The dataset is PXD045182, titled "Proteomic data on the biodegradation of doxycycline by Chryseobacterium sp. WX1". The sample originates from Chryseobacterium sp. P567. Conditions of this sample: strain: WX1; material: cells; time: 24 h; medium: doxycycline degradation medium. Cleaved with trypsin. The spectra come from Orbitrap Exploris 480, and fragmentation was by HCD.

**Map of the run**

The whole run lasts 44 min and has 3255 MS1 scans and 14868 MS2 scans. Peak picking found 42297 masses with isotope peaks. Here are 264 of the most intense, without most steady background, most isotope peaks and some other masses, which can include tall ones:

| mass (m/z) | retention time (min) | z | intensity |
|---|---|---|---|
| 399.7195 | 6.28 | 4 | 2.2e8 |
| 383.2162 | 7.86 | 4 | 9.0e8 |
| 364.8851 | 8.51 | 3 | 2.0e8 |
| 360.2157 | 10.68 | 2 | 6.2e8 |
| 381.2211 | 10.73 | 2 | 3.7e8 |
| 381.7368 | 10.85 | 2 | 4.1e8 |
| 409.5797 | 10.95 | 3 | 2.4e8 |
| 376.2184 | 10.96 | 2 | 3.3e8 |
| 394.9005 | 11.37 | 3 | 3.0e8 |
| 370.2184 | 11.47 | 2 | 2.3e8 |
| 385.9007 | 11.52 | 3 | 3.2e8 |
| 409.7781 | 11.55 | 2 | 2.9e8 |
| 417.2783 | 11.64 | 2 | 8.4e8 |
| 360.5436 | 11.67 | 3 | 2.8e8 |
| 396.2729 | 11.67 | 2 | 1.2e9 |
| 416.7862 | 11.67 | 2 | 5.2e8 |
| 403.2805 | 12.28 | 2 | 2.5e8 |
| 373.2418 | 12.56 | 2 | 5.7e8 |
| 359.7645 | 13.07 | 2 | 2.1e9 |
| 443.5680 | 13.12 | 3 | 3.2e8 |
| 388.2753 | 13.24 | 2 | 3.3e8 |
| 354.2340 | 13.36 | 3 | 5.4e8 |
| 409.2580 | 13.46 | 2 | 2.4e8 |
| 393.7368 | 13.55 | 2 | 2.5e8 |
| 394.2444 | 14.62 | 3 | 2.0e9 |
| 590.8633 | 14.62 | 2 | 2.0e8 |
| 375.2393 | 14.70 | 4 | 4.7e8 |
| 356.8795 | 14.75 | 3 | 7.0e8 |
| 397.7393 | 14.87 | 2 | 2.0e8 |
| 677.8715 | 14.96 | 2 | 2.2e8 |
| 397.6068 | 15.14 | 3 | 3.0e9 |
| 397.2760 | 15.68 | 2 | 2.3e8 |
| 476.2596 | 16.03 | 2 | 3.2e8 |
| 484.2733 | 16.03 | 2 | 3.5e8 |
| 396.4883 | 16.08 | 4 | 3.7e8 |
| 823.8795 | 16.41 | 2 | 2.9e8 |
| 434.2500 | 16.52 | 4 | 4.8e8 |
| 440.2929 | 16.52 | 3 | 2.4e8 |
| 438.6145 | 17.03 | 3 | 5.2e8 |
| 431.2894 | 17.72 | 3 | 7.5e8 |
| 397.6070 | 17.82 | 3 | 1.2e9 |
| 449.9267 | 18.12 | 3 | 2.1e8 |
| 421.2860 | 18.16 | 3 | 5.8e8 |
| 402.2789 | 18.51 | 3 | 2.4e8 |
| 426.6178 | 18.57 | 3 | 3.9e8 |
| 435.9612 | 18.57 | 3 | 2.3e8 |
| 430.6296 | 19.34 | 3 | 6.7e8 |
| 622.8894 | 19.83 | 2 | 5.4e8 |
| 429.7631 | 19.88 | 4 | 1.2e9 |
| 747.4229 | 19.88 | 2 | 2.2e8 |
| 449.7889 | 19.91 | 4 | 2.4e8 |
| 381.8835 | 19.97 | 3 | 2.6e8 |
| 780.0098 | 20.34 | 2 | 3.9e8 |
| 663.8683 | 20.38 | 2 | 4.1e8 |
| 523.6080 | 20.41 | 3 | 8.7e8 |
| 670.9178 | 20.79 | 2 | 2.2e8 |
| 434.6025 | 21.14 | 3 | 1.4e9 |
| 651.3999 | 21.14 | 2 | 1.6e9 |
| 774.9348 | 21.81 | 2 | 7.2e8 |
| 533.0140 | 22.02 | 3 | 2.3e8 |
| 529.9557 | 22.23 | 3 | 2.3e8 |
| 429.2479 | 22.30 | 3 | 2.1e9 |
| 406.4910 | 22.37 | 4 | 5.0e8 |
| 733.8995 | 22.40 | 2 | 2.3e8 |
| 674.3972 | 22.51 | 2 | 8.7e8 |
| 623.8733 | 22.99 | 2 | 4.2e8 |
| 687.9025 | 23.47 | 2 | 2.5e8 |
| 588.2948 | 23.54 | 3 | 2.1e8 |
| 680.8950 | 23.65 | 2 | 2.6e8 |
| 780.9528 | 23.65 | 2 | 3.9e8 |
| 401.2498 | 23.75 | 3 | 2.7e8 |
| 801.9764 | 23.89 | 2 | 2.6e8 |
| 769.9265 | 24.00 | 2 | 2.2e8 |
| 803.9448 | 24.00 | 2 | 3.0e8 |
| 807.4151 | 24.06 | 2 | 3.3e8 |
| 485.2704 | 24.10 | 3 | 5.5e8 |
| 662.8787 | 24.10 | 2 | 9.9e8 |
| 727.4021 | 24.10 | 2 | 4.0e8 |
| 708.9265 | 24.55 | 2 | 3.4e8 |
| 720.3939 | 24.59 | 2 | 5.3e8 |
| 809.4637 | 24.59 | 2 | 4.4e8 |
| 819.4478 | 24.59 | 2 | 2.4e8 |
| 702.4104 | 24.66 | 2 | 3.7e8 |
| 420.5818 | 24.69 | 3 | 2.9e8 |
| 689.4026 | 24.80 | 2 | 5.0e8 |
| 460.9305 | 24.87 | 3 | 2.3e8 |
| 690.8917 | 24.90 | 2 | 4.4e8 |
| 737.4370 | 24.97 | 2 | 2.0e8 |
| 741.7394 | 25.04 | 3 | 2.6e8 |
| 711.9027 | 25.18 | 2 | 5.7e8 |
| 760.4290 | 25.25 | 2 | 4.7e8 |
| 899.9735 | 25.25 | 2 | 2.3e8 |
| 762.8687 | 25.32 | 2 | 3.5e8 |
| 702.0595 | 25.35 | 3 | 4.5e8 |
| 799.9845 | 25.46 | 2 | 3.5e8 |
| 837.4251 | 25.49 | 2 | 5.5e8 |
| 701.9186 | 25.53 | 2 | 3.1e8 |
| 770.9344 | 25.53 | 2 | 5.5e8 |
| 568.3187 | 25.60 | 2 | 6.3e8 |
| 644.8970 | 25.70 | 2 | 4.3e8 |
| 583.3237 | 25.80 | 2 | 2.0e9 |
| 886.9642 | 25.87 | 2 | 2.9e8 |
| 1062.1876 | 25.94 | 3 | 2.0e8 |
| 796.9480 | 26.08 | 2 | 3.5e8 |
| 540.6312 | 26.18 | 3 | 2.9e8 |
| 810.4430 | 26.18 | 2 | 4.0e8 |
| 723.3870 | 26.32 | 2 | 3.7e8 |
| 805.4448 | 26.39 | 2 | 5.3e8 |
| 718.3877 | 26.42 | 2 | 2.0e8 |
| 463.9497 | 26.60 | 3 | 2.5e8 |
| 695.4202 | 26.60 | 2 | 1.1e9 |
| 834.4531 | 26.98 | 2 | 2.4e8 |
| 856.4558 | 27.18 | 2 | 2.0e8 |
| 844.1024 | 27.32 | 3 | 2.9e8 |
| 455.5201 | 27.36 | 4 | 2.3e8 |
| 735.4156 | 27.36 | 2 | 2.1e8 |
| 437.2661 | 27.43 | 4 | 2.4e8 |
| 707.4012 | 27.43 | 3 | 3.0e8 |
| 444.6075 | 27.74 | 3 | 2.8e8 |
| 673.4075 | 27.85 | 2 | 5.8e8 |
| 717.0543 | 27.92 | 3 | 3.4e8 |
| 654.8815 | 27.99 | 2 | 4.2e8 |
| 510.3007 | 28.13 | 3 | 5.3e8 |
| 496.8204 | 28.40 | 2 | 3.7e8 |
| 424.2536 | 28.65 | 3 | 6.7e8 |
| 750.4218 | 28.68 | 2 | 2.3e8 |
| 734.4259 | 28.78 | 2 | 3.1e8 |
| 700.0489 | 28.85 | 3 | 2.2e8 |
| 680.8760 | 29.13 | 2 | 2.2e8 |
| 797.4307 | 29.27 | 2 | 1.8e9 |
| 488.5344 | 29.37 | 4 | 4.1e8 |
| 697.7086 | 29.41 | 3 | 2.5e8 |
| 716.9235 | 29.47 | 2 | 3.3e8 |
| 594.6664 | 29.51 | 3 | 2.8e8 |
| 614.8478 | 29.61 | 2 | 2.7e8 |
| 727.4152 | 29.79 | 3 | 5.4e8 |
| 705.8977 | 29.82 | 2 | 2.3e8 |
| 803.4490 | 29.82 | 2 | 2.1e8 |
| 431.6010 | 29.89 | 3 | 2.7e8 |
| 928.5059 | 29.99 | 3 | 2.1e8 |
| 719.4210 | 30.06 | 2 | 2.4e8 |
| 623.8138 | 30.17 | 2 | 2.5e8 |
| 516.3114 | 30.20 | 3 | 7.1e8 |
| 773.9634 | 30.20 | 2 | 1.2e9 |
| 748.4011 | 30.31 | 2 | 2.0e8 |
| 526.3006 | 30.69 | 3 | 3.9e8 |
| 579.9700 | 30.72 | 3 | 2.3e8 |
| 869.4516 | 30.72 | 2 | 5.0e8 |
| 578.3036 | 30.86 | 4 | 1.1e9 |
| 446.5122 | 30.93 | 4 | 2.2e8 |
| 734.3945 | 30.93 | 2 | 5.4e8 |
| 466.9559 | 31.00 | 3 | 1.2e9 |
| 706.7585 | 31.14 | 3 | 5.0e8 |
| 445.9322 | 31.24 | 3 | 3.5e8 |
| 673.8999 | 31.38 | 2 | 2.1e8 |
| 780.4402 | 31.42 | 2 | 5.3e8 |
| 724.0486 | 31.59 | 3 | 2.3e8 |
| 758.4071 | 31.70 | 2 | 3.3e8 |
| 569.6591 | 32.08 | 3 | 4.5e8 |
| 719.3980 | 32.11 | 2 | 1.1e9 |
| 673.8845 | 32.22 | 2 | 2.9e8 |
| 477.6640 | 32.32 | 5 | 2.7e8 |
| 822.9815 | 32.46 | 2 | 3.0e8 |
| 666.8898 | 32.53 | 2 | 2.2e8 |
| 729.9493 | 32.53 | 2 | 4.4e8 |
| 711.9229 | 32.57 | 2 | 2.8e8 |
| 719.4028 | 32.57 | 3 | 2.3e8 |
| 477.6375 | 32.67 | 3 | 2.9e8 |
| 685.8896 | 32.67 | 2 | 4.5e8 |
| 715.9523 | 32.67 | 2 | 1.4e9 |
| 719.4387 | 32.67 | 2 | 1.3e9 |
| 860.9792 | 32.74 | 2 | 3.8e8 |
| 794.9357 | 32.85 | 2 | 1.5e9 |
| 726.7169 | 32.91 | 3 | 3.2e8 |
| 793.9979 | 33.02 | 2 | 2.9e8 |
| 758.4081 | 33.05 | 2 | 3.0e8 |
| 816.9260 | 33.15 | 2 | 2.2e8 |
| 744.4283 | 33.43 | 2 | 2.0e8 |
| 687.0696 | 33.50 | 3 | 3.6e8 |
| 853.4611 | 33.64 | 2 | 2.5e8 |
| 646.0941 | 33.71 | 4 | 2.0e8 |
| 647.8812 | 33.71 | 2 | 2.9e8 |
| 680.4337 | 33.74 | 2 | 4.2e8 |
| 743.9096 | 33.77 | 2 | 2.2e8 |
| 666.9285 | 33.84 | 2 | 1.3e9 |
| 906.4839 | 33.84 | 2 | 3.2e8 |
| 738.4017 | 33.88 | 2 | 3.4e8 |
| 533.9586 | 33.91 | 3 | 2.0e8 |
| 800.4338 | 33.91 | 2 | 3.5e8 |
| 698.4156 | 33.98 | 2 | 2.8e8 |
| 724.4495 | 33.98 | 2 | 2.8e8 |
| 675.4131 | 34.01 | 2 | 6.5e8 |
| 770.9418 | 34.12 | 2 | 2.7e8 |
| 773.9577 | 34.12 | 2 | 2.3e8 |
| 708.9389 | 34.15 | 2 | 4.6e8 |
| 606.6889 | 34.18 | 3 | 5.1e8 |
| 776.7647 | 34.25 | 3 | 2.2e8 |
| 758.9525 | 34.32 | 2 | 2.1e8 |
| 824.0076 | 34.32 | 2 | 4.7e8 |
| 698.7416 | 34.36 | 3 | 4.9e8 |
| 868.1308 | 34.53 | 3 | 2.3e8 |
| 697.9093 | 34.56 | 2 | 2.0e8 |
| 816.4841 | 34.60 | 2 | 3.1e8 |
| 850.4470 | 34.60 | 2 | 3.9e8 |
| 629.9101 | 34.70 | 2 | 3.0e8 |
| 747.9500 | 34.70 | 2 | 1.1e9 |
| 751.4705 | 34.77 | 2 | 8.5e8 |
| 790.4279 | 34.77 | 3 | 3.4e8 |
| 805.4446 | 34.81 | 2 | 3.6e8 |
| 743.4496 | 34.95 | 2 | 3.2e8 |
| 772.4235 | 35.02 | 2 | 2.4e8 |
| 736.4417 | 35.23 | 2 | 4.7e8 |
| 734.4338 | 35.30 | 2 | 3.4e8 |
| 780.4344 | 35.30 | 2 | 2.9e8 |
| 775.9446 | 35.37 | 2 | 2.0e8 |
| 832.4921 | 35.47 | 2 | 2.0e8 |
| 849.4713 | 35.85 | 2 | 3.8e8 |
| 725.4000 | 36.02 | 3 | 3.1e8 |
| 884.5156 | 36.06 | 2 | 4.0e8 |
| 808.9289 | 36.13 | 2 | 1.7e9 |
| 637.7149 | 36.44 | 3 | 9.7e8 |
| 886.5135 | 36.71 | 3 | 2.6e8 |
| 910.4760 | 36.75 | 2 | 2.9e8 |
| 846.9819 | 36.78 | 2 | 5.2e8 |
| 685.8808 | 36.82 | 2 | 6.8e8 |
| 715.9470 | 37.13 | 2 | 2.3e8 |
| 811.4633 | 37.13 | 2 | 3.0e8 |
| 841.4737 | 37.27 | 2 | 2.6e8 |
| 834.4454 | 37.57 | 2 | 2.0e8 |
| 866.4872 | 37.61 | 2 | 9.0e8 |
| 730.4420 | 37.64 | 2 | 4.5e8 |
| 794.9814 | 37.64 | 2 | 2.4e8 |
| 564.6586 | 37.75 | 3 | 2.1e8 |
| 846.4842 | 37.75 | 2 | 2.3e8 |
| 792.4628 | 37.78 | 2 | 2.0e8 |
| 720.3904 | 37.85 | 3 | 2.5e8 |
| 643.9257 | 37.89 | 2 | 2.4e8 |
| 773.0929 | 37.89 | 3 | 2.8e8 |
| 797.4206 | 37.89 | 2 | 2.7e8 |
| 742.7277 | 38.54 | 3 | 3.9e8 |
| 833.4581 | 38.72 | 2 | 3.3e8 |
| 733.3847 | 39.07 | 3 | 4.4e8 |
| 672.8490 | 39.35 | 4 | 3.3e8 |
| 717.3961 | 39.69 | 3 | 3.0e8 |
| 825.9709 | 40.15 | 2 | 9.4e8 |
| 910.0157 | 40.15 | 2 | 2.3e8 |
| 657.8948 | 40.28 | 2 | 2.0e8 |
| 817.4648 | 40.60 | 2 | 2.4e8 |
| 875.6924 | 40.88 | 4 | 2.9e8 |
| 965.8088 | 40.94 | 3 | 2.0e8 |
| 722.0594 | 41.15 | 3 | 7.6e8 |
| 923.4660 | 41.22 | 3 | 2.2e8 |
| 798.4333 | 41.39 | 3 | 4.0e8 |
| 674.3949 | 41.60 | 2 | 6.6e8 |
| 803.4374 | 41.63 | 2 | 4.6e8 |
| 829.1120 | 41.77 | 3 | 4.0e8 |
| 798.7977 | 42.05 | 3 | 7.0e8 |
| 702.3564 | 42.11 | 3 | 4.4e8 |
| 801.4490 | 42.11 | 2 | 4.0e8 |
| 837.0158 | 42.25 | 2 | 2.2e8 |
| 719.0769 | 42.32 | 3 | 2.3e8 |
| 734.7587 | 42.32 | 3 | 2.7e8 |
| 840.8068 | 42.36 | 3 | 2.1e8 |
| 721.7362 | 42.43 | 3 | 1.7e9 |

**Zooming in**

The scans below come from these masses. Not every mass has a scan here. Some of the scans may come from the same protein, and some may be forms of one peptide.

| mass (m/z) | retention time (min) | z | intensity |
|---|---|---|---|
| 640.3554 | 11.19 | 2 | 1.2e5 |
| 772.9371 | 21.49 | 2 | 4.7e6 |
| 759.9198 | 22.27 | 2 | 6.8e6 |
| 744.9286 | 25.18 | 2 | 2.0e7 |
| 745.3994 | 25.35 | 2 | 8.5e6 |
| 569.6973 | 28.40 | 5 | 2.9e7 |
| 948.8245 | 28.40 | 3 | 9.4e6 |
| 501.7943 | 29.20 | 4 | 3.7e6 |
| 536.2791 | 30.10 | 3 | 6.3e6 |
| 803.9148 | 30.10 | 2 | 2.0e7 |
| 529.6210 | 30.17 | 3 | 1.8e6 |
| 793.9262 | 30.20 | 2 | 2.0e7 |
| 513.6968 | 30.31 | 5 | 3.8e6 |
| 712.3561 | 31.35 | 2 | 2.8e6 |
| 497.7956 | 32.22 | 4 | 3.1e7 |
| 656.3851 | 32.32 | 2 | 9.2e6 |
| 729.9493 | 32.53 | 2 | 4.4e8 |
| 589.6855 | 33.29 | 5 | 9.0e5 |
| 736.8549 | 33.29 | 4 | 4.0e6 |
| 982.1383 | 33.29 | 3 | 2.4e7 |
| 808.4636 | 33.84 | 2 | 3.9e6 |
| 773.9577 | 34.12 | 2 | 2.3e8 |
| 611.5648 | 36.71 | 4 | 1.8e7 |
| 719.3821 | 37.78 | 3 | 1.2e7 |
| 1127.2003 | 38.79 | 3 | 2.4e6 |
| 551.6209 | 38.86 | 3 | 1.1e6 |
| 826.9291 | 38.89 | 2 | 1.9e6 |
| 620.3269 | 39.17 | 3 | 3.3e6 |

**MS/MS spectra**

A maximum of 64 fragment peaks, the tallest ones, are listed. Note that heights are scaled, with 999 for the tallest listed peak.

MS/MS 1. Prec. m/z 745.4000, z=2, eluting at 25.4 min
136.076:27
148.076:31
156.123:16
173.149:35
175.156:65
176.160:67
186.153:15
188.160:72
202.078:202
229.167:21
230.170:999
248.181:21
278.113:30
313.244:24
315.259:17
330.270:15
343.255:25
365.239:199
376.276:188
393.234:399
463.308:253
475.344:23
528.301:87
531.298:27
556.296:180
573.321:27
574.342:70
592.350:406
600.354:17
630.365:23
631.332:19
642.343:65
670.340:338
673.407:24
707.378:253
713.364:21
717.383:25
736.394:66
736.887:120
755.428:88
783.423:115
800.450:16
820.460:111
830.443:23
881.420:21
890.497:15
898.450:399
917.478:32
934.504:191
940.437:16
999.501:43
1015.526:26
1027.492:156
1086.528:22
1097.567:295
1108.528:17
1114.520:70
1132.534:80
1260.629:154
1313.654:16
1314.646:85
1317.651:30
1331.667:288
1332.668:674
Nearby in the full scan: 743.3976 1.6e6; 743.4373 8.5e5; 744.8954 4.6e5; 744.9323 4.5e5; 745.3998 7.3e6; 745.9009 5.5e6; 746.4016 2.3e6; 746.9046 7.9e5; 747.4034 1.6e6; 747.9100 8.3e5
Proposed peptide: (tmt)-YYNIDESK(tmt) (confidence 50%) or (tmt)-YYNLDESK(tmt) (confidence 50%)
From: Lipoprotein (EU348_19840, A0A411DSJ8, Chryseobacterium indologenes)
Ions assigned (first sequence):
imm Y	136.076
tag ion	230.170
internal YN	278.113
a1+	365.239
y1+	376.276
b1+	393.234
y2+	463.308
a2+	528.301
b2+	556.296
y3-H2O+	574.342
y3+	592.350
a3+	642.343
b3+	670.340
y4+	707.378
parent-H2O++	736.394
parent-NH3++	736.887
a4+	755.428
b4+	783.423
y5+	820.460
b5-NH3+	881.420
b5+	898.450
y6-NH3+	917.478
y6+	934.504
a6+	999.501
b6+	1027.492
a7+	1086.528
y7+	1097.567
b7+	1114.520

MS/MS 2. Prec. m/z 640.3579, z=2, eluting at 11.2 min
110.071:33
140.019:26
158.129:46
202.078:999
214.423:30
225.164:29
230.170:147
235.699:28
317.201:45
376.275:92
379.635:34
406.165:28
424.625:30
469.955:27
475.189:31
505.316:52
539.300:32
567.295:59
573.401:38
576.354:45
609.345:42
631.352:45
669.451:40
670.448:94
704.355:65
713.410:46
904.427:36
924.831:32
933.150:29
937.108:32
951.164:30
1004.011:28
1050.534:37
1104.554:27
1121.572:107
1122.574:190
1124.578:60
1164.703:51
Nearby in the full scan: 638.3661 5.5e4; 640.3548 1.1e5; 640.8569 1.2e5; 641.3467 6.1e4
Proposed peptide: (tmt)-SSYHAEK(tmt) (confidence 98%)
From: Lipoyl synthase (lipA, A0A1Z3VXC1, Chryseobacterium indologenes)
Ions assigned:
imm H	110.071
tag ion	230.170
b1+	317.201
y1+	376.275
y2+	505.316
a3+	539.300
b3+	567.295
y3+	576.354
parent-H2O++	631.352
b4+	704.355
y4+	713.410
b6+	904.427

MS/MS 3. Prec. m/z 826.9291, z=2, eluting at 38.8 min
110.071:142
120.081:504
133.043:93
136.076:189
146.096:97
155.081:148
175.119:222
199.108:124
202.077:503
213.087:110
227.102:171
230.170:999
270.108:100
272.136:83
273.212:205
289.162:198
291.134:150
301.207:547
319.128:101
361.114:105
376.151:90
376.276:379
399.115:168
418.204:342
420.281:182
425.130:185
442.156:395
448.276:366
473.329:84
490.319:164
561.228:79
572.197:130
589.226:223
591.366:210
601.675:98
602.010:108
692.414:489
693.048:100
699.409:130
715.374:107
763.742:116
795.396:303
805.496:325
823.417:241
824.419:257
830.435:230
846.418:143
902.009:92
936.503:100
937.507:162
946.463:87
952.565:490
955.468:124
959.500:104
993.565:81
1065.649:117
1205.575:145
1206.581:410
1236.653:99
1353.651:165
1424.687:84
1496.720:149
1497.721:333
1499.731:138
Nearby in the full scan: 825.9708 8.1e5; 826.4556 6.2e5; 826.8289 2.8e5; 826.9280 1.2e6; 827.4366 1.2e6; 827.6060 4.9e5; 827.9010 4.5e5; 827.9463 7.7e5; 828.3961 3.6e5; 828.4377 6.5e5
Proposed peptide: (tmt)-AFPYDLIADENR (confidence 99%)
From: thioredoxin-dependent peroxiredoxin (EU348_18910, A0A411DS03, Chryseobacterium indologenes)
Ions assigned:
imm F	120.081
imm Y	136.076
y1+	175.119
tag ion	230.170
y2-NH3+	272.136
a1+	273.212
y2+	289.162
b1+	301.207
internal PYD	376.151
y3+	418.204
a2+	420.281
b2+	448.276
b5+	823.417
y7+	830.435
b6+	936.503
y10+	1205.575

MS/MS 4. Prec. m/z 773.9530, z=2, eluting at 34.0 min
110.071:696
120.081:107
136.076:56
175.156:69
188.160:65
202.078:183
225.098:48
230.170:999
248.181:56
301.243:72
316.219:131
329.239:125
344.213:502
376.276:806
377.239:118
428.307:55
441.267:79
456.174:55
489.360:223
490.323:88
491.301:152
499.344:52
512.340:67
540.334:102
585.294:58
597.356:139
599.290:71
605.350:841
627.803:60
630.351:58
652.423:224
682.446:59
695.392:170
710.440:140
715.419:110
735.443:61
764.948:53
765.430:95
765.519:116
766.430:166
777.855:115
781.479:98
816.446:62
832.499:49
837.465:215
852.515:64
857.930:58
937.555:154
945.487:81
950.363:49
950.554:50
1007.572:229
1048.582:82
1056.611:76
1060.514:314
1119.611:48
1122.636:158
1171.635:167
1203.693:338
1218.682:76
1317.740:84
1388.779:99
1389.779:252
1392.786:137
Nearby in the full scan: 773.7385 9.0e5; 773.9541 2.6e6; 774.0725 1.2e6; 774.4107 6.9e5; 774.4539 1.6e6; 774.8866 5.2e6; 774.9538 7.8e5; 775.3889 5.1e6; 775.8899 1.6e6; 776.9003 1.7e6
Proposed peptide: (tmt)-NPVGLAAGFDK(tmt) (confidence 99%)
From: Dihydroorotate dehydrogenase (quinone) (pyrD, A0A411DRF6, Chryseobacterium indologenes)
Ions assigned:
imm F	120.081
tag ion	230.170
a1+	316.219
b1+	344.213
y1+	376.276
b2+	441.267
y2+	491.301
a3+	512.340
b3+	540.334
b4+	597.356
a5+	682.446
y4+	695.392
b5+	710.440
parent-H2O++	764.948
y5+	766.430
b6+	781.479
y6+	837.465
b7+	852.515
y7+	950.554
y8+	1007.572
b9+	1056.611
b10+	1171.635
y10+	1203.693

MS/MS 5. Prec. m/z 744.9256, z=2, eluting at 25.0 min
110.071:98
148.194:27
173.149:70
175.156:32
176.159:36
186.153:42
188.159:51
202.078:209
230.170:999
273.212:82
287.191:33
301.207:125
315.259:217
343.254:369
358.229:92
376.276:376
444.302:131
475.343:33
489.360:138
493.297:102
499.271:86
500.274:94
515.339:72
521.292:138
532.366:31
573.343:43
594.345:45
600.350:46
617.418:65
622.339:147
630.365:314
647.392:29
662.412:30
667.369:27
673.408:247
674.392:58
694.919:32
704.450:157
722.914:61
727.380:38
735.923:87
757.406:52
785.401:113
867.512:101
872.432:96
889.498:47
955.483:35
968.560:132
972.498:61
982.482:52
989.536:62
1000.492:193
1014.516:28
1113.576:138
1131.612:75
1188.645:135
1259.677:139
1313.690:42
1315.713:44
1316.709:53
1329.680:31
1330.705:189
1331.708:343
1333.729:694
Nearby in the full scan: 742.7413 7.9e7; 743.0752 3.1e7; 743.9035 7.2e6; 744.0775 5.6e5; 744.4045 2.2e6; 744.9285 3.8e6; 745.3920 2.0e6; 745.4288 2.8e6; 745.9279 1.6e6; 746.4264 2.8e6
Proposed peptide: (tmt)-AGYTYSQIK(tmt) (confidence 99%)
From: Uncharacterized protein (EU348_03075, A0A411DIV3, Chryseobacterium indologenes)
Ions assigned:
tag ion	230.170
a1+	273.212
b1+	301.207
b2+	358.229
y1+	376.276
y2+	489.360
a3+	493.297
b3+	521.292
a4+	594.345
y3+	617.418
b4+	622.339
y4+	704.450
parent-H2O++	735.923
a5+	757.406
b5+	785.401
y5+	867.512
b6+	872.432
y6+	968.560
a7+	972.498
b7-H2O+	982.482
b7+	1000.492
b8+	1113.576
y8+	1188.645

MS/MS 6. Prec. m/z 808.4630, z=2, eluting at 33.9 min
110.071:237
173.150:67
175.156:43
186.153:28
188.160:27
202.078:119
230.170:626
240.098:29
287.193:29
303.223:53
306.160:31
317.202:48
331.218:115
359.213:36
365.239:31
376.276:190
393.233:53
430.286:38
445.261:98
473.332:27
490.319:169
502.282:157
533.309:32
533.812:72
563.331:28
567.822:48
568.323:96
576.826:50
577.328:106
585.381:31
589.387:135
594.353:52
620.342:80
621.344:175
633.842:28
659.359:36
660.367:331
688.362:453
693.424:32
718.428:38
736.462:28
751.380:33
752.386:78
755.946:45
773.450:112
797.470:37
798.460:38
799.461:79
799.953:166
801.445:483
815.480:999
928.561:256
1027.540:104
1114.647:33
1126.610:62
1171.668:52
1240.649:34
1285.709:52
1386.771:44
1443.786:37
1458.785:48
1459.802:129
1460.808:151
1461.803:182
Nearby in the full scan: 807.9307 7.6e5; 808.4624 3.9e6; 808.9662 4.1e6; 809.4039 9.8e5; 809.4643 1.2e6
Proposed peptide: (tmt)-TNGWLPEVNK(tmt) (confidence 99%)
From: Alpha/beta hydrolase (EU348_21040, A0A411DT76, Chryseobacterium indologenes)
Ions assigned:
tag ion	230.170
a1+	303.223
b1+	331.218
y1+	376.276
b2+	445.261
y2+	490.319
b3+	502.282
y8-H2O++	577.328
y3+	589.387
a4+	660.367
b4+	688.362
y4+	718.428
a5+	773.450
y5-H2O+	797.470
y5-NH3+	798.460
parent-H2O++	799.461
parent-NH3++	799.953
b5+	801.445
y5+	815.480
y6+	928.561
b7+	1027.540
y7+	1114.647
b8+	1126.610
y8+	1171.668
b9+	1240.649
y9+	1285.709

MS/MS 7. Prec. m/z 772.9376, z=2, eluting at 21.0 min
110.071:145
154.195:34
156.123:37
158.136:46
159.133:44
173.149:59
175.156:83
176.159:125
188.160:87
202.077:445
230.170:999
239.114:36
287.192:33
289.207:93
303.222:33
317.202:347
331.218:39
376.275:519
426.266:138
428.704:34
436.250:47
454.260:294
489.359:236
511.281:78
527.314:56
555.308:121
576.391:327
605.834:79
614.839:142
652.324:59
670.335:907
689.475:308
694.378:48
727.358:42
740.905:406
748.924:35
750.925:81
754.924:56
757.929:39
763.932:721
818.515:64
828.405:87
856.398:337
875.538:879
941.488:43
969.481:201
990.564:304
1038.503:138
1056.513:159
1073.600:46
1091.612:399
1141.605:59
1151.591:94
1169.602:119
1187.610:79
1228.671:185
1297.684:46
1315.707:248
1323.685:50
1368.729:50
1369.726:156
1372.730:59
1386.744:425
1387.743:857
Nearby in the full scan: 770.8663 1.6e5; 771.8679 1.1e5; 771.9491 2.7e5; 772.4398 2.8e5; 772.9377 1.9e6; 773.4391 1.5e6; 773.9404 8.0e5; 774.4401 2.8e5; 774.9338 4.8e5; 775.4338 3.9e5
Proposed peptide: (tmt)-SHTN(deam)GELSLK(tmt) (confidence 99%)
From: Aspartate--tRNA ligase (aspS, A0A411DI37, Chryseobacterium indologenes)
Ions assigned:
imm H	110.071
tag ion	230.170
internal HT	239.114
a1+	289.207
b1+	317.202
y1+	376.275
a2+	426.266
b6++	428.704
b2-H2O+	436.250
b2+	454.260
y2+	489.359
a3+	527.314
b3+	555.308
y3+	576.391
y9-H2O++	605.834
y9++	614.839
b4-H2O+	652.324
b4+	670.335
y4+	689.475
b5+	727.358
parent-H2O++	763.932
y5+	818.515
a6+	828.405
b6+	856.398
y6+	875.538
a7+	941.488
b7+	969.481
y7+	990.564
b8-H2O+	1038.503
b8+	1056.513
y8-H2O+	1073.600
y8+	1091.612
a9+	1141.605
b9-H2O+	1151.591
b9+	1169.602
y9+	1228.671

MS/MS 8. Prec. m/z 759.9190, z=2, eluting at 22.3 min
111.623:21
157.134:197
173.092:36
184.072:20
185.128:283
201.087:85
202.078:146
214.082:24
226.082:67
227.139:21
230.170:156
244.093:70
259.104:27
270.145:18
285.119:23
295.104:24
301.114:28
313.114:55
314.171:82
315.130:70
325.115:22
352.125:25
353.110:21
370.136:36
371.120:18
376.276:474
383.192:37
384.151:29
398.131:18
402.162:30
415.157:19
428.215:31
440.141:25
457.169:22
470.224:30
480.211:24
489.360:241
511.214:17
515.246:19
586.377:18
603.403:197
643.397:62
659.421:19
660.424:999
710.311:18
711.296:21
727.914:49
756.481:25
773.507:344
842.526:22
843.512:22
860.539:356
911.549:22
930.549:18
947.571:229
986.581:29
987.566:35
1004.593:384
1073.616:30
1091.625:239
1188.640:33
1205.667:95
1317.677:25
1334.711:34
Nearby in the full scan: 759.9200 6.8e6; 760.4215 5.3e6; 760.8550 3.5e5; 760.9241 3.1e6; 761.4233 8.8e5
Proposed peptide: IAENSGSSLGNLK(tmt) (confidence 99%)
From: SIMPL domain-containing protein (EU348_19810, A0A411DSE7, Chryseobacterium indologenes)
Ions assigned:
a2+	157.134
internal AE-CO	173.092
b2+	185.128
internal AE	201.087
internal EN-H2O	226.082
tag ion	230.170
internal EN	244.093
internal NSG	259.104
b3+	314.171
internal AEN	315.130
y1+	376.276
internal AENS	402.162
b4+	428.215
y2+	489.360
b5+	515.246
y3-NH3+	586.377
y3+	603.403
y4-NH3+	643.397
y4+	660.424
y5-NH3+	756.481
y5+	773.507
y6-H2O+	842.526
y6-NH3+	843.512
y6+	860.539
y7-NH3+	930.549
y7+	947.571
y8-H2O+	986.581
y8-NH3+	987.566
y8+	1004.593
y9-H2O+	1073.616
y9+	1091.625
y10-NH3+	1188.640
y10+	1205.667
y11-NH3+	1317.677
y11+	1334.711

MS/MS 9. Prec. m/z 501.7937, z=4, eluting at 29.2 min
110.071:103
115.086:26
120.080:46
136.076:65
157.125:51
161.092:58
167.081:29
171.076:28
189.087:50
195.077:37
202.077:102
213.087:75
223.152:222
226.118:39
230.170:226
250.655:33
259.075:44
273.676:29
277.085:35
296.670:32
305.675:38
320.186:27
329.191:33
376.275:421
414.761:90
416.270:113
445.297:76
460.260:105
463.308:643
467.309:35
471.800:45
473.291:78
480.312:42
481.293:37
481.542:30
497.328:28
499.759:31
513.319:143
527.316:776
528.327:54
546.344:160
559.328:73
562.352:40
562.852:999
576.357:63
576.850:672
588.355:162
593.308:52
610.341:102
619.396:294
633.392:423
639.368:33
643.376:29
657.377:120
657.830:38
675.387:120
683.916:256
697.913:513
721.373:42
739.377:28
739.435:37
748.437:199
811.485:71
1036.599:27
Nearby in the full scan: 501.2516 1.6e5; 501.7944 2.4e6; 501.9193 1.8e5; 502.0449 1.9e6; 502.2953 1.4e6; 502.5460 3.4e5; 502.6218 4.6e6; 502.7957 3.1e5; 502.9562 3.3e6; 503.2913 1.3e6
Proposed peptide: (tmt)-TEVLRPQVLEM(ox)SK(tmt) (confidence 99%)
From: asparagine synthase (glutamine-hydrolyzing) (EU348_15350, A0A411DQ89, Chryseobacterium indologenes)
Ions assigned:
y2-H2O++	223.152
internal PQ	226.118
tag ion	230.170
internal EM(ox)-H2O	259.075
y3-CH4SO++	273.676
internal EM(ox)	277.085
y3-H2O++	296.670
y3++	305.675
y1+	376.275
b5++	414.761
y2-H2O+	445.297
b2+	460.260
y2+	463.308
b7++	527.316
y3-CH4SO+	546.344
b3+	559.328
b8++	576.850
y3+	610.341
b9++	633.392
y4-CH4SO+	675.387
b10++	697.913
y4-H2O+	721.373
y4+	739.377
b5-NH3+	811.485
b7-NH3+	1036.599

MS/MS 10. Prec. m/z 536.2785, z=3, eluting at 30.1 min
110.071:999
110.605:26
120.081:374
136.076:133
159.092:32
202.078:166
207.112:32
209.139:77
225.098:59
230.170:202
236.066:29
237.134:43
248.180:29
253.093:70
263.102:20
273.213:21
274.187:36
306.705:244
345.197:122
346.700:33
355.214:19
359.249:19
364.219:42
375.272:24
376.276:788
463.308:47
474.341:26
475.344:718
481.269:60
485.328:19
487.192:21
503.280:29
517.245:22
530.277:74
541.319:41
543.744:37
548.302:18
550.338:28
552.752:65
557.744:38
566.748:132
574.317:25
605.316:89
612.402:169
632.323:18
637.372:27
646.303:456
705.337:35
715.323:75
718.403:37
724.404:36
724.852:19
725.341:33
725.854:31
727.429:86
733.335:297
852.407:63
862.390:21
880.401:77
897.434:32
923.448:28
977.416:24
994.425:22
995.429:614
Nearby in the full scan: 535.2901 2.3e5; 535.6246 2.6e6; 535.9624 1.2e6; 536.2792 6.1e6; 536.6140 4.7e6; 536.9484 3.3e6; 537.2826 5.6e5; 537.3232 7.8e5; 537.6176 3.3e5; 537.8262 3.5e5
Proposed peptide: (tmt)-DWDSFDHVK(tmt) (confidence 99%)
From: asparagine synthase (glutamine-hydrolyzing) (EU348_15350, A0A411DQ89, Chryseobacterium indologenes)
Ions assigned:
imm H	110.071
imm F	120.081
imm W	159.092
internal HV-CO	209.139
internal DH-CO	225.098
tag ion	230.170
internal HV	237.134
internal DH	253.093
internal FD	263.102
y3++	306.705
b1+	345.197
y4-H2O++	355.214
y1-NH3+	359.249
y4++	364.219
y1+	376.276
y2+	475.344
y6++	481.269
internal SFDH	487.192
a2+	503.280
parent-H2O+++	530.277
b7-H2O++	557.744
b7++	566.748
y3+	612.402
b3+	646.303
a4+	705.337
b4-H2O+	715.323
y4+	727.429
b4+	733.335
a5+	852.407
b5-H2O+	862.390
b5+	880.401
b6-H2O+	977.416
b6+	995.429

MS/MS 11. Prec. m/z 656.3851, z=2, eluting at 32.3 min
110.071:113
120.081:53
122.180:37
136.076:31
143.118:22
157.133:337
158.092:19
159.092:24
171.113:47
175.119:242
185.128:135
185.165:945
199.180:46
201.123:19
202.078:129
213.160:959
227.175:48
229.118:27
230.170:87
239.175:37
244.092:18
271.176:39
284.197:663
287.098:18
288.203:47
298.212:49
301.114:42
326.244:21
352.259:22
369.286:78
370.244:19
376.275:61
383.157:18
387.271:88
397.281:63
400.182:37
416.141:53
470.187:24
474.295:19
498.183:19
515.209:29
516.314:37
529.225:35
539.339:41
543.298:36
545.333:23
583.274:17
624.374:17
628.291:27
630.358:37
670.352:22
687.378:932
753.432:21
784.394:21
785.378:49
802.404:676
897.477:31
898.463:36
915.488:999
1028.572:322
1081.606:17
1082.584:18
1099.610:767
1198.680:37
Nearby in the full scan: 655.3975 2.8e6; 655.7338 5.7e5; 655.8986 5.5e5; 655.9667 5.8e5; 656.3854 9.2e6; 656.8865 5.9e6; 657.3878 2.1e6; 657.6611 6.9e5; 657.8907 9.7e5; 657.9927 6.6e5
Proposed peptide: LVAILDGNEVIR (confidence 99%)
From: Aspartate--tRNA ligase (aspS, A0A411DI37, Chryseobacterium indologenes)
Ions assigned:
internal VA-CO	143.118
internal AI-CO	157.133
y1-NH3+	158.092
internal VA	171.113
y1+	175.119
internal AI	185.128
a2+	185.165
internal IL-CO	199.180
internal LD-CO	201.123
b2+	213.160
internal IL	227.175
internal LD	229.118
internal NE	244.092
y2-NH3+	271.176
b3+	284.197
internal DGN	287.098
y2+	288.203
internal AIL	298.212
internal GNE	301.114
a4+	369.286
y3-NH3+	370.244
y3+	387.271
b4+	397.281
internal LDGN	400.182
internal DGNE	416.141
y4+	516.314
y5+	630.358
y6-NH3+	670.352
y6+	687.378
y7-H2O+	784.394
y7-NH3+	785.378
y7+	802.404
y8-H2O+	897.477
y8-NH3+	898.463
y8+	915.488
y9+	1028.572
y10-H2O+	1081.606
y10-NH3+	1082.584
y10+	1099.610
y11+	1198.680

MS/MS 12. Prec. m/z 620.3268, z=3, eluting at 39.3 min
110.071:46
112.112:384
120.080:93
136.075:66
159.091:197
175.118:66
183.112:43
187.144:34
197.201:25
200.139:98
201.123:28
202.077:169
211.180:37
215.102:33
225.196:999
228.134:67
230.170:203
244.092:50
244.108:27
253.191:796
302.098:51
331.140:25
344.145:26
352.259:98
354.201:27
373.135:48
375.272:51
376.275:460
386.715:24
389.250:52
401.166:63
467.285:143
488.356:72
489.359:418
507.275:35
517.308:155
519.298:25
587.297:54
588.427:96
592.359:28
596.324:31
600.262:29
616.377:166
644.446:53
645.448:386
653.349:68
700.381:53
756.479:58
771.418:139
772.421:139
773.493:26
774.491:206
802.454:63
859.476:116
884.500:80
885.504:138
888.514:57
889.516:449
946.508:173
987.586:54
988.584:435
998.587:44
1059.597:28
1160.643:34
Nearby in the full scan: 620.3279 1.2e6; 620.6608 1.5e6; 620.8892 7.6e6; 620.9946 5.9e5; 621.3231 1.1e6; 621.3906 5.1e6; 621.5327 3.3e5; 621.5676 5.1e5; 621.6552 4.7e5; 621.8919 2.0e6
Proposed peptide: NLNEEVTLSGWVQTIR (confidence 90%)
From: Aspartate--tRNA ligase (aspS, A0A411DI37, Chryseobacterium indologenes)
Ions assigned:
imm W	159.091
y1+	175.118
a2+	200.139
b2+	228.134
y3+	389.250
y4+	517.308
b5+	600.262
y5+	616.377
y6+	802.454
y7+	859.476
y8+	946.508
y9+	1059.597
y10+	1160.643

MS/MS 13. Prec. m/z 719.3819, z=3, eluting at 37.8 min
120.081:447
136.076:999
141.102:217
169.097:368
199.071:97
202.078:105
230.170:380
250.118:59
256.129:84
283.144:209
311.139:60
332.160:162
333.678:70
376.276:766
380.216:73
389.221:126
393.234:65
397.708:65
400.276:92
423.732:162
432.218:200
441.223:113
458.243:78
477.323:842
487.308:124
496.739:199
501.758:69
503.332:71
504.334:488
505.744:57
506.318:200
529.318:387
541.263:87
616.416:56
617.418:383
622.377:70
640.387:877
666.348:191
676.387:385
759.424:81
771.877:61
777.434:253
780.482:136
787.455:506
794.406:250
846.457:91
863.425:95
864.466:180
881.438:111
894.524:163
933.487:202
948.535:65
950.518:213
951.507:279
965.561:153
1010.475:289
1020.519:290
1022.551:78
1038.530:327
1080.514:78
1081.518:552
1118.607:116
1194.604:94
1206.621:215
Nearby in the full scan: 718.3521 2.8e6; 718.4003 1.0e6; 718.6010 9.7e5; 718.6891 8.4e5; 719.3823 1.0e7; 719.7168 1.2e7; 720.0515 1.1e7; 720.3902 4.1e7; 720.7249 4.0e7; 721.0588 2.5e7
Proposed peptide: (tmt)-GIEFTSSSPAYFYTK(tmt) (confidence 98%)
From: SIMPL domain-containing protein (EU348_19810, A0A411DSE7, Chryseobacterium indologenes)
Ions assigned:
imm F	120.081
imm Y	136.076
internal PA-CO	141.102
internal PA	169.097
tag ion	230.170
internal SPA	256.129
internal YF-CO	283.144
internal YF	311.139
internal PAY	332.160
y1+	376.276
b2+	400.276
y2+	477.323
b3+	529.318
y3-H2O+	622.377
y3+	640.387
b4+	676.387
b5-H2O+	759.424
b5+	777.434
y4+	787.455
b6-H2O+	846.457
b6+	864.466
b7-H2O+	933.487
y5+	950.518
b7+	951.507
b8-H2O+	1020.519
b8+	1038.530
y7+	1118.607
b10+	1206.621

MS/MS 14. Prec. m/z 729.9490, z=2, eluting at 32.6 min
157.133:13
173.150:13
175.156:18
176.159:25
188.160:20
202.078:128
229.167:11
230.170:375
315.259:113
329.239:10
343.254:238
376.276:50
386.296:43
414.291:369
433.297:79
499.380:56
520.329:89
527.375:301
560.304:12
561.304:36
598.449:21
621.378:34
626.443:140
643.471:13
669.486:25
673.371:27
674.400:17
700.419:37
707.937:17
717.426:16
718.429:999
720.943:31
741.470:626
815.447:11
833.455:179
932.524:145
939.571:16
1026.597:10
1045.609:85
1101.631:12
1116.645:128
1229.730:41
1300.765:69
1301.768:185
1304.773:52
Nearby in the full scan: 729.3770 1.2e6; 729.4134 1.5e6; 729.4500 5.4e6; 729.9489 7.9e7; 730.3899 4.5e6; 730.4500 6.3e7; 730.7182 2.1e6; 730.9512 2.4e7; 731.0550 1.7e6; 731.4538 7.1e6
Proposed peptide: (tmt)-LAIVDPTSGK(tmt) (confidence 99%)
From: asparagine synthase (glutamine-hydrolyzing) (EU348_15350, A0A411DQ89, Chryseobacterium indologenes)
Ions assigned:
tag ion	230.170
a1+	315.259
b1+	343.254
y1+	376.276
a2+	386.296
b2+	414.291
y2+	433.297
a3+	499.380
y3+	520.329
b3+	527.375
a4+	598.449
y4+	621.378
b4+	626.443
y5-H2O+	700.419
y5+	718.429
parent-H2O++	720.943
b5+	741.470
y6-H2O+	815.447
y6+	833.455
y7+	932.524
b7+	939.571
b8+	1026.597
y8+	1045.609
y9+	1116.645

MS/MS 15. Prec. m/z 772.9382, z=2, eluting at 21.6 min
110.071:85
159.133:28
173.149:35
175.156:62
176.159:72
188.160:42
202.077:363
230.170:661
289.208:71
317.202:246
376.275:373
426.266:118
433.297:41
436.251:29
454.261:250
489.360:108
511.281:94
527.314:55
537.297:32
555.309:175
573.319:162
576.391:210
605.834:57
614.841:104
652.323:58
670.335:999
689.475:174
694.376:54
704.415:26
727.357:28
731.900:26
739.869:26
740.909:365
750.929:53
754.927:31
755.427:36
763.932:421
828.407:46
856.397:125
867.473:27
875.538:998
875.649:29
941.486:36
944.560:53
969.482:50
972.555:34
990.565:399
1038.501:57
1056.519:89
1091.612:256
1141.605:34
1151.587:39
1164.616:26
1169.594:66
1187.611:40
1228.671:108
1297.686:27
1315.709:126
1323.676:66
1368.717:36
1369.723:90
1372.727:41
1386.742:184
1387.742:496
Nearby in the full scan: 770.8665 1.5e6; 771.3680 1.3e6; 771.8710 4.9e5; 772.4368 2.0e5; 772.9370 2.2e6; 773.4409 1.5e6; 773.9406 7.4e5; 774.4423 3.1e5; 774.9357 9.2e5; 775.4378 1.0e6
Same precursor as scan 7. The peaks in common include scan 7's y2+, y3+, y4+, y6+, y7+, y8+, y9+ and y9++.
Proposed peptide: (tmt)-SHTN(deam)GELSLK(tmt) (confidence 99%)
From: Aspartate--tRNA ligase (aspS, A0A411DI37, Chryseobacterium indologenes)
Ions assigned:
imm H	110.071
tag ion	230.170
a1+	289.208
b1+	317.202
y1+	376.275
a2+	426.266
b2-H2O+	436.251
b2+	454.261
y2+	489.360
a3+	527.314
b3-H2O+	537.297
b3+	555.309
y3+	576.391
y9-H2O++	605.834
y9++	614.841
b4-H2O+	652.323
b4+	670.335
y4+	689.475
b5+	727.357
parent-H2O++	763.932
a6+	828.407
b6+	856.397
y6+	875.538
a7+	941.486
b7+	969.482
y7-H2O+	972.555
y7+	990.565
b8-H2O+	1038.501
b8+	1056.519
y8+	1091.612
a9+	1141.605
b9-H2O+	1151.587
b9+	1169.594
y9+	1228.671

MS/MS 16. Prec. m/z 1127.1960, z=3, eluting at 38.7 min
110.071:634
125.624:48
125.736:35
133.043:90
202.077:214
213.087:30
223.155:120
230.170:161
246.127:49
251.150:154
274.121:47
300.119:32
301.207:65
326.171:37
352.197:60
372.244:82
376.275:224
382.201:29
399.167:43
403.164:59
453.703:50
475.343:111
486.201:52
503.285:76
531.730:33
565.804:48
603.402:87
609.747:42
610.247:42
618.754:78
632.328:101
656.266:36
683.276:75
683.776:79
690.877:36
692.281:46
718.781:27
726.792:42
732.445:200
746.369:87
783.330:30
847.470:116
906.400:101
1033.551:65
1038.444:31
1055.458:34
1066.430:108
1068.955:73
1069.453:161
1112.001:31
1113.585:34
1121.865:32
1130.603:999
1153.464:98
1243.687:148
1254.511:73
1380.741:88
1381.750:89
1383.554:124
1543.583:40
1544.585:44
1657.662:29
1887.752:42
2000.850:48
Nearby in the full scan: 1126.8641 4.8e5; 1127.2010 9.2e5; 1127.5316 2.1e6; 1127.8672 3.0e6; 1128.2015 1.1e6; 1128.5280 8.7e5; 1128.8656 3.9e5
Proposed peptide: not identified

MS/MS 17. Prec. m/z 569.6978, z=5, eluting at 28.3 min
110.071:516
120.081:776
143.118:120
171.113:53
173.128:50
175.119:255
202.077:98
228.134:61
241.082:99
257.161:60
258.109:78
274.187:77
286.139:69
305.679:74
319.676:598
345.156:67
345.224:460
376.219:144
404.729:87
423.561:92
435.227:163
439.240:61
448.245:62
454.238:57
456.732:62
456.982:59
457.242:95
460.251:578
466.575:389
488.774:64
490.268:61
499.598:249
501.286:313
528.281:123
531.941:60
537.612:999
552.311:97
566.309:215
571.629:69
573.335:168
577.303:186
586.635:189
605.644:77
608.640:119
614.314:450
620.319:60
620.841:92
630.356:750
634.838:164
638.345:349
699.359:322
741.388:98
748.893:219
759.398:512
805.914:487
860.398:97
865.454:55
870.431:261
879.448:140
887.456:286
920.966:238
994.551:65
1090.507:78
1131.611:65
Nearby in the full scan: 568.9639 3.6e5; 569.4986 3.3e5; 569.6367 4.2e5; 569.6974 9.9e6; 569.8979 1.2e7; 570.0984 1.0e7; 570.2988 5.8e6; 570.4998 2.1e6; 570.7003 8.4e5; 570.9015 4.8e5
Proposed peptide: (tmt)-AAEHIGSVHHEVNFTVQEGLDAVR (confidence 99%)
From: asparagine synthase (glutamine-hydrolyzing) (EU348_15350, A0A411DQ89, Chryseobacterium indologenes)
Ions assigned:
imm H	110.071
imm F	120.081
internal IG-CO	143.118
internal IG	171.113
y1+	175.119
internal VQ	228.134
y2-NH3+	257.161
internal QE	258.109
y2+	274.187
internal GLD	286.139
b4++	319.676
y3+	345.224
b5++	376.219
b6++	404.729
b10+++	423.561
y8-H2O++	435.227
b7-H2O++	439.240
b7++	448.245
y4+	460.251
b11+++	466.575
b8-H2O++	488.774
b12+++	499.598
b3+	501.286
b13+++	537.612
b9++	566.309
y5+	573.335
b14+++	586.635
b15+++	620.319
y6+	630.356
b10++	634.838
b4+	638.345
b11++	699.359
y7-H2O+	741.388
b12++	748.893
y7+	759.398
b13++	805.914
y8-NH3+	870.431
b14++	879.448
y8+	887.456
b15-H2O++	920.966
b8+	994.551
b9+	1131.611

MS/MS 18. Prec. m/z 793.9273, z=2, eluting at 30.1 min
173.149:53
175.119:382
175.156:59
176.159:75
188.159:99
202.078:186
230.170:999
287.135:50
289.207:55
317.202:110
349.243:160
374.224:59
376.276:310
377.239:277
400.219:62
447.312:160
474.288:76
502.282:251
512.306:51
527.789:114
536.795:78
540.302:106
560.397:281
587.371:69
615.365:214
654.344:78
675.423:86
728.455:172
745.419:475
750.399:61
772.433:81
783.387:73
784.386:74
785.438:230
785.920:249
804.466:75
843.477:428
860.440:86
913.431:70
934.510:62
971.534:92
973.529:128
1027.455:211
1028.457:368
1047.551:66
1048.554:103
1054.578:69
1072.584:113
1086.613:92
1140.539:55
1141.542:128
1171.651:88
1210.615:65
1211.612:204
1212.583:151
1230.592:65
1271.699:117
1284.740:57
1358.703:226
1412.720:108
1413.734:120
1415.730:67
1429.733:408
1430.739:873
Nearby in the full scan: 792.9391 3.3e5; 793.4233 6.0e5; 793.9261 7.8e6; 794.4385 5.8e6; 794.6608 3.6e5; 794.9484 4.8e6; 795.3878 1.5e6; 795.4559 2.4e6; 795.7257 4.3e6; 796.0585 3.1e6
Proposed peptide: (tmt)-FYNEEDLAK(tmt) (confidence 99%)
From: Aspartate--tRNA ligase (aspS, A0A411DI37, Chryseobacterium indologenes)
Ions assigned:
tag ion	230.170
a1+	349.243
y1+	376.276
b1+	377.239
y2+	447.312
a2+	512.306
b2+	540.302
y3+	560.397
b3+	654.344
y4+	675.423
b4+	783.387
b4+ 13C	784.386
y5+	804.466
b6+	1027.455
y7+	1047.551
b7+	1140.539
y8+	1210.615

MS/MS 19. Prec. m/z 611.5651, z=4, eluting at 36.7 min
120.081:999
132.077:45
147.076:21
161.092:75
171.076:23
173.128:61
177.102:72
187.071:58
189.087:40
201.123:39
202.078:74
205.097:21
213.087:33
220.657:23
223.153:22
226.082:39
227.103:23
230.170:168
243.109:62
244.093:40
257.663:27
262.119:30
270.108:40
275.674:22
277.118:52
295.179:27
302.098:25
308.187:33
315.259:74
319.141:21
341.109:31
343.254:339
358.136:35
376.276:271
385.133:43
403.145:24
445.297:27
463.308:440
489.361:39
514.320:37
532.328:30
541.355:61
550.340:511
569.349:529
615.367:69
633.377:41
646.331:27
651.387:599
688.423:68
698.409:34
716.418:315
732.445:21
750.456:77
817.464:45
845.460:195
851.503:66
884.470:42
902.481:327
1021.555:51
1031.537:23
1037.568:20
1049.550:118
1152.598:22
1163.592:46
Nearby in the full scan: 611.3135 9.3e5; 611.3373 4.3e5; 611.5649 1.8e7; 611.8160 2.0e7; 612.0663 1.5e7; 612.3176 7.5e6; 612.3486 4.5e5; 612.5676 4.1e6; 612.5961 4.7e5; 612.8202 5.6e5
Proposed peptide: (tmt)-LPEFEGFNQDGETVTSSK(tmt) (confidence 99%)
From: thioredoxin-dependent peroxiredoxin (EU348_18910, A0A411DS03, Chryseobacterium indologenes)
Ions assigned:
imm F	120.081
internal TS-CO	161.092
internal TS-H2O	171.076
internal TV-CO	173.128
internal GF-CO	177.102
internal EG	187.071
internal TS	189.087
internal TV	201.123
internal GF	205.097
y2-H2O++	223.153
internal PE	227.103
tag ion	230.170
internal NQ	243.109
internal QD	244.093
internal FN	262.119
y3++	275.674
internal EF	277.118
internal DGE	302.098
a1+	315.259
internal GFN	319.141
b1+	343.254
internal NQD	358.136
y1+	376.276
internal DGET	403.145
y2-H2O+	445.297
y2+	463.308
y3-H2O+	532.328
a3+	541.355
y3+	550.340
b3+	569.349
y4-H2O+	633.377
y4+	651.387
a4+	688.423
b4-H2O+	698.409
b4+	716.418
y5-H2O+	732.445
y5+	750.456
a5+	817.464
b5+	845.460
y6+	851.503
b6-H2O+	884.470
b6+	902.481
a7+	1021.555
b7-H2O+	1031.537
y8+	1037.568
b7+	1049.550
y9+	1152.598
b8+	1163.592

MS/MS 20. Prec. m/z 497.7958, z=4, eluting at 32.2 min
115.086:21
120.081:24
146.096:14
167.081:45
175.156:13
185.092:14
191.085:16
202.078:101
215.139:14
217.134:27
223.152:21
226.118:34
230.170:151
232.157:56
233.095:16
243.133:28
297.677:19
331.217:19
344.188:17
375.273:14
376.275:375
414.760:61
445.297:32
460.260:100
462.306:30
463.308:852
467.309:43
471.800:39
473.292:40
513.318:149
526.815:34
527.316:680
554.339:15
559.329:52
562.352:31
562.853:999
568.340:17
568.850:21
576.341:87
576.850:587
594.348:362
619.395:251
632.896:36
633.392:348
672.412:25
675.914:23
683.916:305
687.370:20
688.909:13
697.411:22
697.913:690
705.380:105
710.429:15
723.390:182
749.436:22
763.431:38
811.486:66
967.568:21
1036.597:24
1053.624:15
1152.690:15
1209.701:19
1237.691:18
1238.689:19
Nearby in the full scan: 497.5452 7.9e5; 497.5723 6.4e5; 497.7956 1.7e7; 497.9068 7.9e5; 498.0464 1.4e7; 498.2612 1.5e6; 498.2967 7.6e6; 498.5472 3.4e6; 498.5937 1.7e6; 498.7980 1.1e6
Relative to scan 9, the neutral mass is about 15.99 Da lighter. Recurring here: that scan's b3+, b5++, b7++, b8++, b9++, b10++, y1+ and y2+. Shifted by that mass, divided by the ion's charge: that scan's y3+ to 594.348, y3++ to 297.677, y4+ to 723.390.
Proposed peptide: (tmt)-TEVLRPQVLEMSK(tmt) (confidence 99%)
From: asparagine synthase (glutamine-hydrolyzing) (EU348_15350, A0A411DQ89, Chryseobacterium indologenes)
Ions assigned:
internal LE-CO	215.139
y2-H2O++	223.152
internal PQ	226.118
tag ion	230.170
y2++	232.157
internal LE	243.133
y3++	297.677
b1+	331.217
y1+	376.275
b5++	414.760
y2-H2O+	445.297
b2+	460.260
y2+	463.308
b7++	527.316
b3+	559.329
b8-NH3++	568.340
y3-H2O+	576.341
b8++	576.850
y3+	594.348
b9++	633.392
b4+	672.412
b10-H2O++	688.909
b10++	697.913
y4-H2O+	705.380
y4+	723.390
b11++	763.431
b5-NH3+	811.486
b7-NH3+	1036.597
b7+	1053.624
b8+	1152.690

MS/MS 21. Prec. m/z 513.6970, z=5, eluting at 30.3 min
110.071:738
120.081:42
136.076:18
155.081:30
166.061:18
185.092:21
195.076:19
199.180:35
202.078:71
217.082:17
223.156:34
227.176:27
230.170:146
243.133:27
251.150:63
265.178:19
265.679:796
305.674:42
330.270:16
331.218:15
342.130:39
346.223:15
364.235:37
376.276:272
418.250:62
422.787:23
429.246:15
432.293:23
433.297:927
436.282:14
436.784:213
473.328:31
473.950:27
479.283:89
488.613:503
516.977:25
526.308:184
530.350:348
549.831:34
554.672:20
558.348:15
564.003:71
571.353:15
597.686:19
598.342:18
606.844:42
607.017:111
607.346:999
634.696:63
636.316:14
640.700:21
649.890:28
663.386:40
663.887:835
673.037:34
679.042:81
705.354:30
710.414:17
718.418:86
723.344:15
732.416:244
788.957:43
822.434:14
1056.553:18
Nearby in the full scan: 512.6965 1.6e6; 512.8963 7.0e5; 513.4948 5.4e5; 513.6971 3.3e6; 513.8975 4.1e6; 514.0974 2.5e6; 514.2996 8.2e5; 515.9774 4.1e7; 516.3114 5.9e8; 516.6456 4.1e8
Proposed peptide: (tmt)-TSPK(tmt)PEDIHLLETDPGK(tmt) (confidence 50%) or (tmt)-TSPK(tmt)PEDIHLIETDPGK(tmt) (confidence 50%)
From: Aspartate--tRNA ligase (aspS, A0A411DI37, Chryseobacterium indologenes)
Ions assigned (first sequence):
imm H	110.071
internal PG	155.081
internal SP	185.092
internal LL-CO	199.180
internal TD	217.082
internal IH-CO	223.156
internal LL	227.176
tag ion	230.170
internal LE	243.133
internal IH	251.150
y3++	265.679
b1+	331.218
internal PED	342.130
internal IHL	364.235
y1+	376.276
b2+	418.250
y2+	433.297
b4++	436.784
b9+++	488.613
b10+++	526.308
y3+	530.350
b6++	549.831
b11+++	564.003
b7-H2O++	598.342
b12+++	607.017
b7++	607.346
b13+++	640.700
b8++	663.887
b14+++	679.042
internal PEDIHL	705.354
b9++	732.416
b10++	788.957

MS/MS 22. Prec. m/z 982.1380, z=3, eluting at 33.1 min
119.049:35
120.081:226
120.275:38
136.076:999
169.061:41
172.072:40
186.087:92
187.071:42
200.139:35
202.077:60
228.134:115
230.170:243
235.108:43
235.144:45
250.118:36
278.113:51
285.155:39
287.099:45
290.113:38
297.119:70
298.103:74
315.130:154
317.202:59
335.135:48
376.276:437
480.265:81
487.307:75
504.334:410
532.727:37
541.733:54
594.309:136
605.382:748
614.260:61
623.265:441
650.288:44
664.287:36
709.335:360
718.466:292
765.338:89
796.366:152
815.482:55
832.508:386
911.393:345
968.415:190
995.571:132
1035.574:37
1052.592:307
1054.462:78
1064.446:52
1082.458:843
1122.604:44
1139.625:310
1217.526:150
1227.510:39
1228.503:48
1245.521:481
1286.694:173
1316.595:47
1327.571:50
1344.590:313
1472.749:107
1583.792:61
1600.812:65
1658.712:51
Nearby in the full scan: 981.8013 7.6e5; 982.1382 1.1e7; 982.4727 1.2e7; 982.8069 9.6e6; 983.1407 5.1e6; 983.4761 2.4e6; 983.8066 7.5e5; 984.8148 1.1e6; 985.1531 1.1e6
Proposed peptide: (tmt)-SYNDSN(deam)GNYVQGEFSGYNLTQK(tmt) (confidence 99%)
From: SIMPL domain-containing protein (EU348_19810, A0A411DSE7, Chryseobacterium indologenes)
Ions assigned:
imm F	120.081
imm Y	136.076
internal GE-H2O	169.061
internal GN	172.072
internal QG	186.087
internal GE	187.071
internal VQ-CO	200.139
internal VQ	228.134
tag ion	230.170
internal FS	235.108
internal YN-CO	250.118
internal YN	278.113
internal VQG	285.155
internal N(deam)GN	287.099
internal QGE-H2O	297.119
internal QGE	315.130
b1+	317.202
internal GNY	335.135
y1+	376.276
b2+	480.265
y2-NH3+	487.307
y2+	504.334
b3+	594.309
y3+	605.382
b4+	709.335
y4+	718.466
b5+	796.366
y5-NH3+	815.482
y5+	832.508
b6+	911.393
b7+	968.415
y6+	995.571
y7-NH3+	1035.574
y7+	1052.592
a8+	1054.462
b8-H2O+	1064.446
b8+	1082.458
y8-NH3+	1122.604
y8+	1139.625
a9+	1217.526
b9-H2O+	1227.510
b9-NH3+	1228.503
b9+	1245.521
y9+	1286.694
a10+	1316.595
b10-NH3+	1327.571
b10+	1344.590
y11+	1472.749
y12-NH3+	1583.792
y12+	1600.812
b13+	1658.712

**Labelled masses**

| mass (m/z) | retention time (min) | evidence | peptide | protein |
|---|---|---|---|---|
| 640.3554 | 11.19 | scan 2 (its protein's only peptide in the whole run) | (tmt)-SSYHAEK(tmt) | lipA (rests on one peptide) |
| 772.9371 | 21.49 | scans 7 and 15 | (tmt)-SHTN(deam)GELSLK(tmt) | aspS |
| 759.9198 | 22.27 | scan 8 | IAENSGSSLGNLK(tmt) | SIMPL domain-containing protein (A0A411DSE7) |
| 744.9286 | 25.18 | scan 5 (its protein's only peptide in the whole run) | (tmt)-AGYTYSQIK(tmt) | Uncharacterized protein (A0A411DIV3) (rests on one peptide) |
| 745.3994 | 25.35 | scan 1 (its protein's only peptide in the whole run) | (tmt)-YYNIDESK(tmt) (I or L uncertain) | Lipoprotein (A0A411DSJ8) (rests on one peptide) |
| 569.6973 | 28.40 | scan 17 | (tmt)-AAEHIGSVHHEVNFTVQEGLDAVR | asparagine synthase (glutamine-hydrolyzing) (A0A411DQ89) |
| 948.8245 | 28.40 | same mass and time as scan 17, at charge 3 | (tmt)-AAEHIGSVHHEVNFTVQEGLDAVR | asparagine synthase (glutamine-hydrolyzing) (A0A411DQ89) |
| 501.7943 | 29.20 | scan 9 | (tmt)-TEVLRPQVLEM(ox)SK(tmt) | asparagine synthase (glutamine-hydrolyzing) (A0A411DQ89) |
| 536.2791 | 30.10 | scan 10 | (tmt)-DWDSFDHVK(tmt) | asparagine synthase (glutamine-hydrolyzing) (A0A411DQ89) |
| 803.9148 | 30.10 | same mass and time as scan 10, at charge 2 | (tmt)-DWDSFDHVK(tmt) | asparagine synthase (glutamine-hydrolyzing) (A0A411DQ89) |
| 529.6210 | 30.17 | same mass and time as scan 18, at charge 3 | (tmt)-FYNEEDLAK(tmt) | aspS |
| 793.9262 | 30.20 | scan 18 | (tmt)-FYNEEDLAK(tmt) | aspS |
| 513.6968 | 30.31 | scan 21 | (tmt)-TSPK(tmt)PEDIHLLETDPGK(tmt) (I or L uncertain) | aspS |
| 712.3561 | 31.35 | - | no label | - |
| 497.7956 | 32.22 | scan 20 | (tmt)-TEVLRPQVLEMSK(tmt) | asparagine synthase (glutamine-hydrolyzing) (A0A411DQ89) |
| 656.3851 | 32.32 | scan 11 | LVAILDGNEVIR | aspS |
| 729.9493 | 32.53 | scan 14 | (tmt)-LAIVDPTSGK(tmt) | asparagine synthase (glutamine-hydrolyzing) (A0A411DQ89) |
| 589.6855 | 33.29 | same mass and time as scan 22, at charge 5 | (tmt)-SYNDSN(deam)GNYVQGEFSGYNLTQK(tmt) | SIMPL domain-containing protein (A0A411DSE7) |
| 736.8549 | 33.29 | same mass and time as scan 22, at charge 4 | (tmt)-SYNDSN(deam)GNYVQGEFSGYNLTQK(tmt) | SIMPL domain-containing protein (A0A411DSE7) |
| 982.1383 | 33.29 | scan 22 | (tmt)-SYNDSN(deam)GNYVQGEFSGYNLTQK(tmt) | SIMPL domain-containing protein (A0A411DSE7) |
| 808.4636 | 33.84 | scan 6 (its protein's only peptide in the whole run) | (tmt)-TNGWLPEVNK(tmt) | Alpha/beta hydrolase (A0A411DT76) (rests on one peptide) |
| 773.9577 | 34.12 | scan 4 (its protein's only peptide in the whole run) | (tmt)-NPVGLAAGFDK(tmt) | pyrD (rests on one peptide) |
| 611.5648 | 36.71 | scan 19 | (tmt)-LPEFEGFNQDGETVTSSK(tmt) | thioredoxin-dependent peroxiredoxin (A0A411DS03) |
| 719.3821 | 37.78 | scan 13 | (tmt)-GIEFTSSSPAYFYTK(tmt) | SIMPL domain-containing protein (A0A411DSE7) |
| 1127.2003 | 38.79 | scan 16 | no label | - |
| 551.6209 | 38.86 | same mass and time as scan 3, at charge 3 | (tmt)-AFPYDLIADENR | thioredoxin-dependent peroxiredoxin (A0A411DS03) |
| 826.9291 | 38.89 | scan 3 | (tmt)-AFPYDLIADENR | thioredoxin-dependent peroxiredoxin (A0A411DS03) |
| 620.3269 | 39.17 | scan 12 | NLNEEVTLSGWVQTIR | aspS |

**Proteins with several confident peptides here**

- Scans 3 and 19: 2 peptides of thioredoxin-dependent peroxiredoxin (EU348_18910, A0A411DS03, Chryseobacterium indologenes). These scans cover residues 8-25 and 84-95 of its 149 residues.
- Scans 7, 11, 12, 15, 18 and 21: 5 peptides of Aspartate--tRNA ligase (aspS, A0A411DI37, Chryseobacterium indologenes). These scans cover residues 4-29, 367-375, 449-465 and 535-546 of its 584 residues.
- Scans 8, 13 and 22: 3 peptides of SIMPL domain-containing protein (EU348_19810, A0A411DSE7, Chryseobacterium indologenes). These scans cover residues 105-126, 151-165 and 188-200 of its 244 residues.
- Scans 9, 10, 14, 17 and 20: 4 peptides of asparagine synthase (glutamine-hydrolyzing) (EU348_15350, A0A411DQ89, Chryseobacterium indologenes). These scans cover residues 14-26, 51-60, 195-203 and 287-310 of its 555 residues.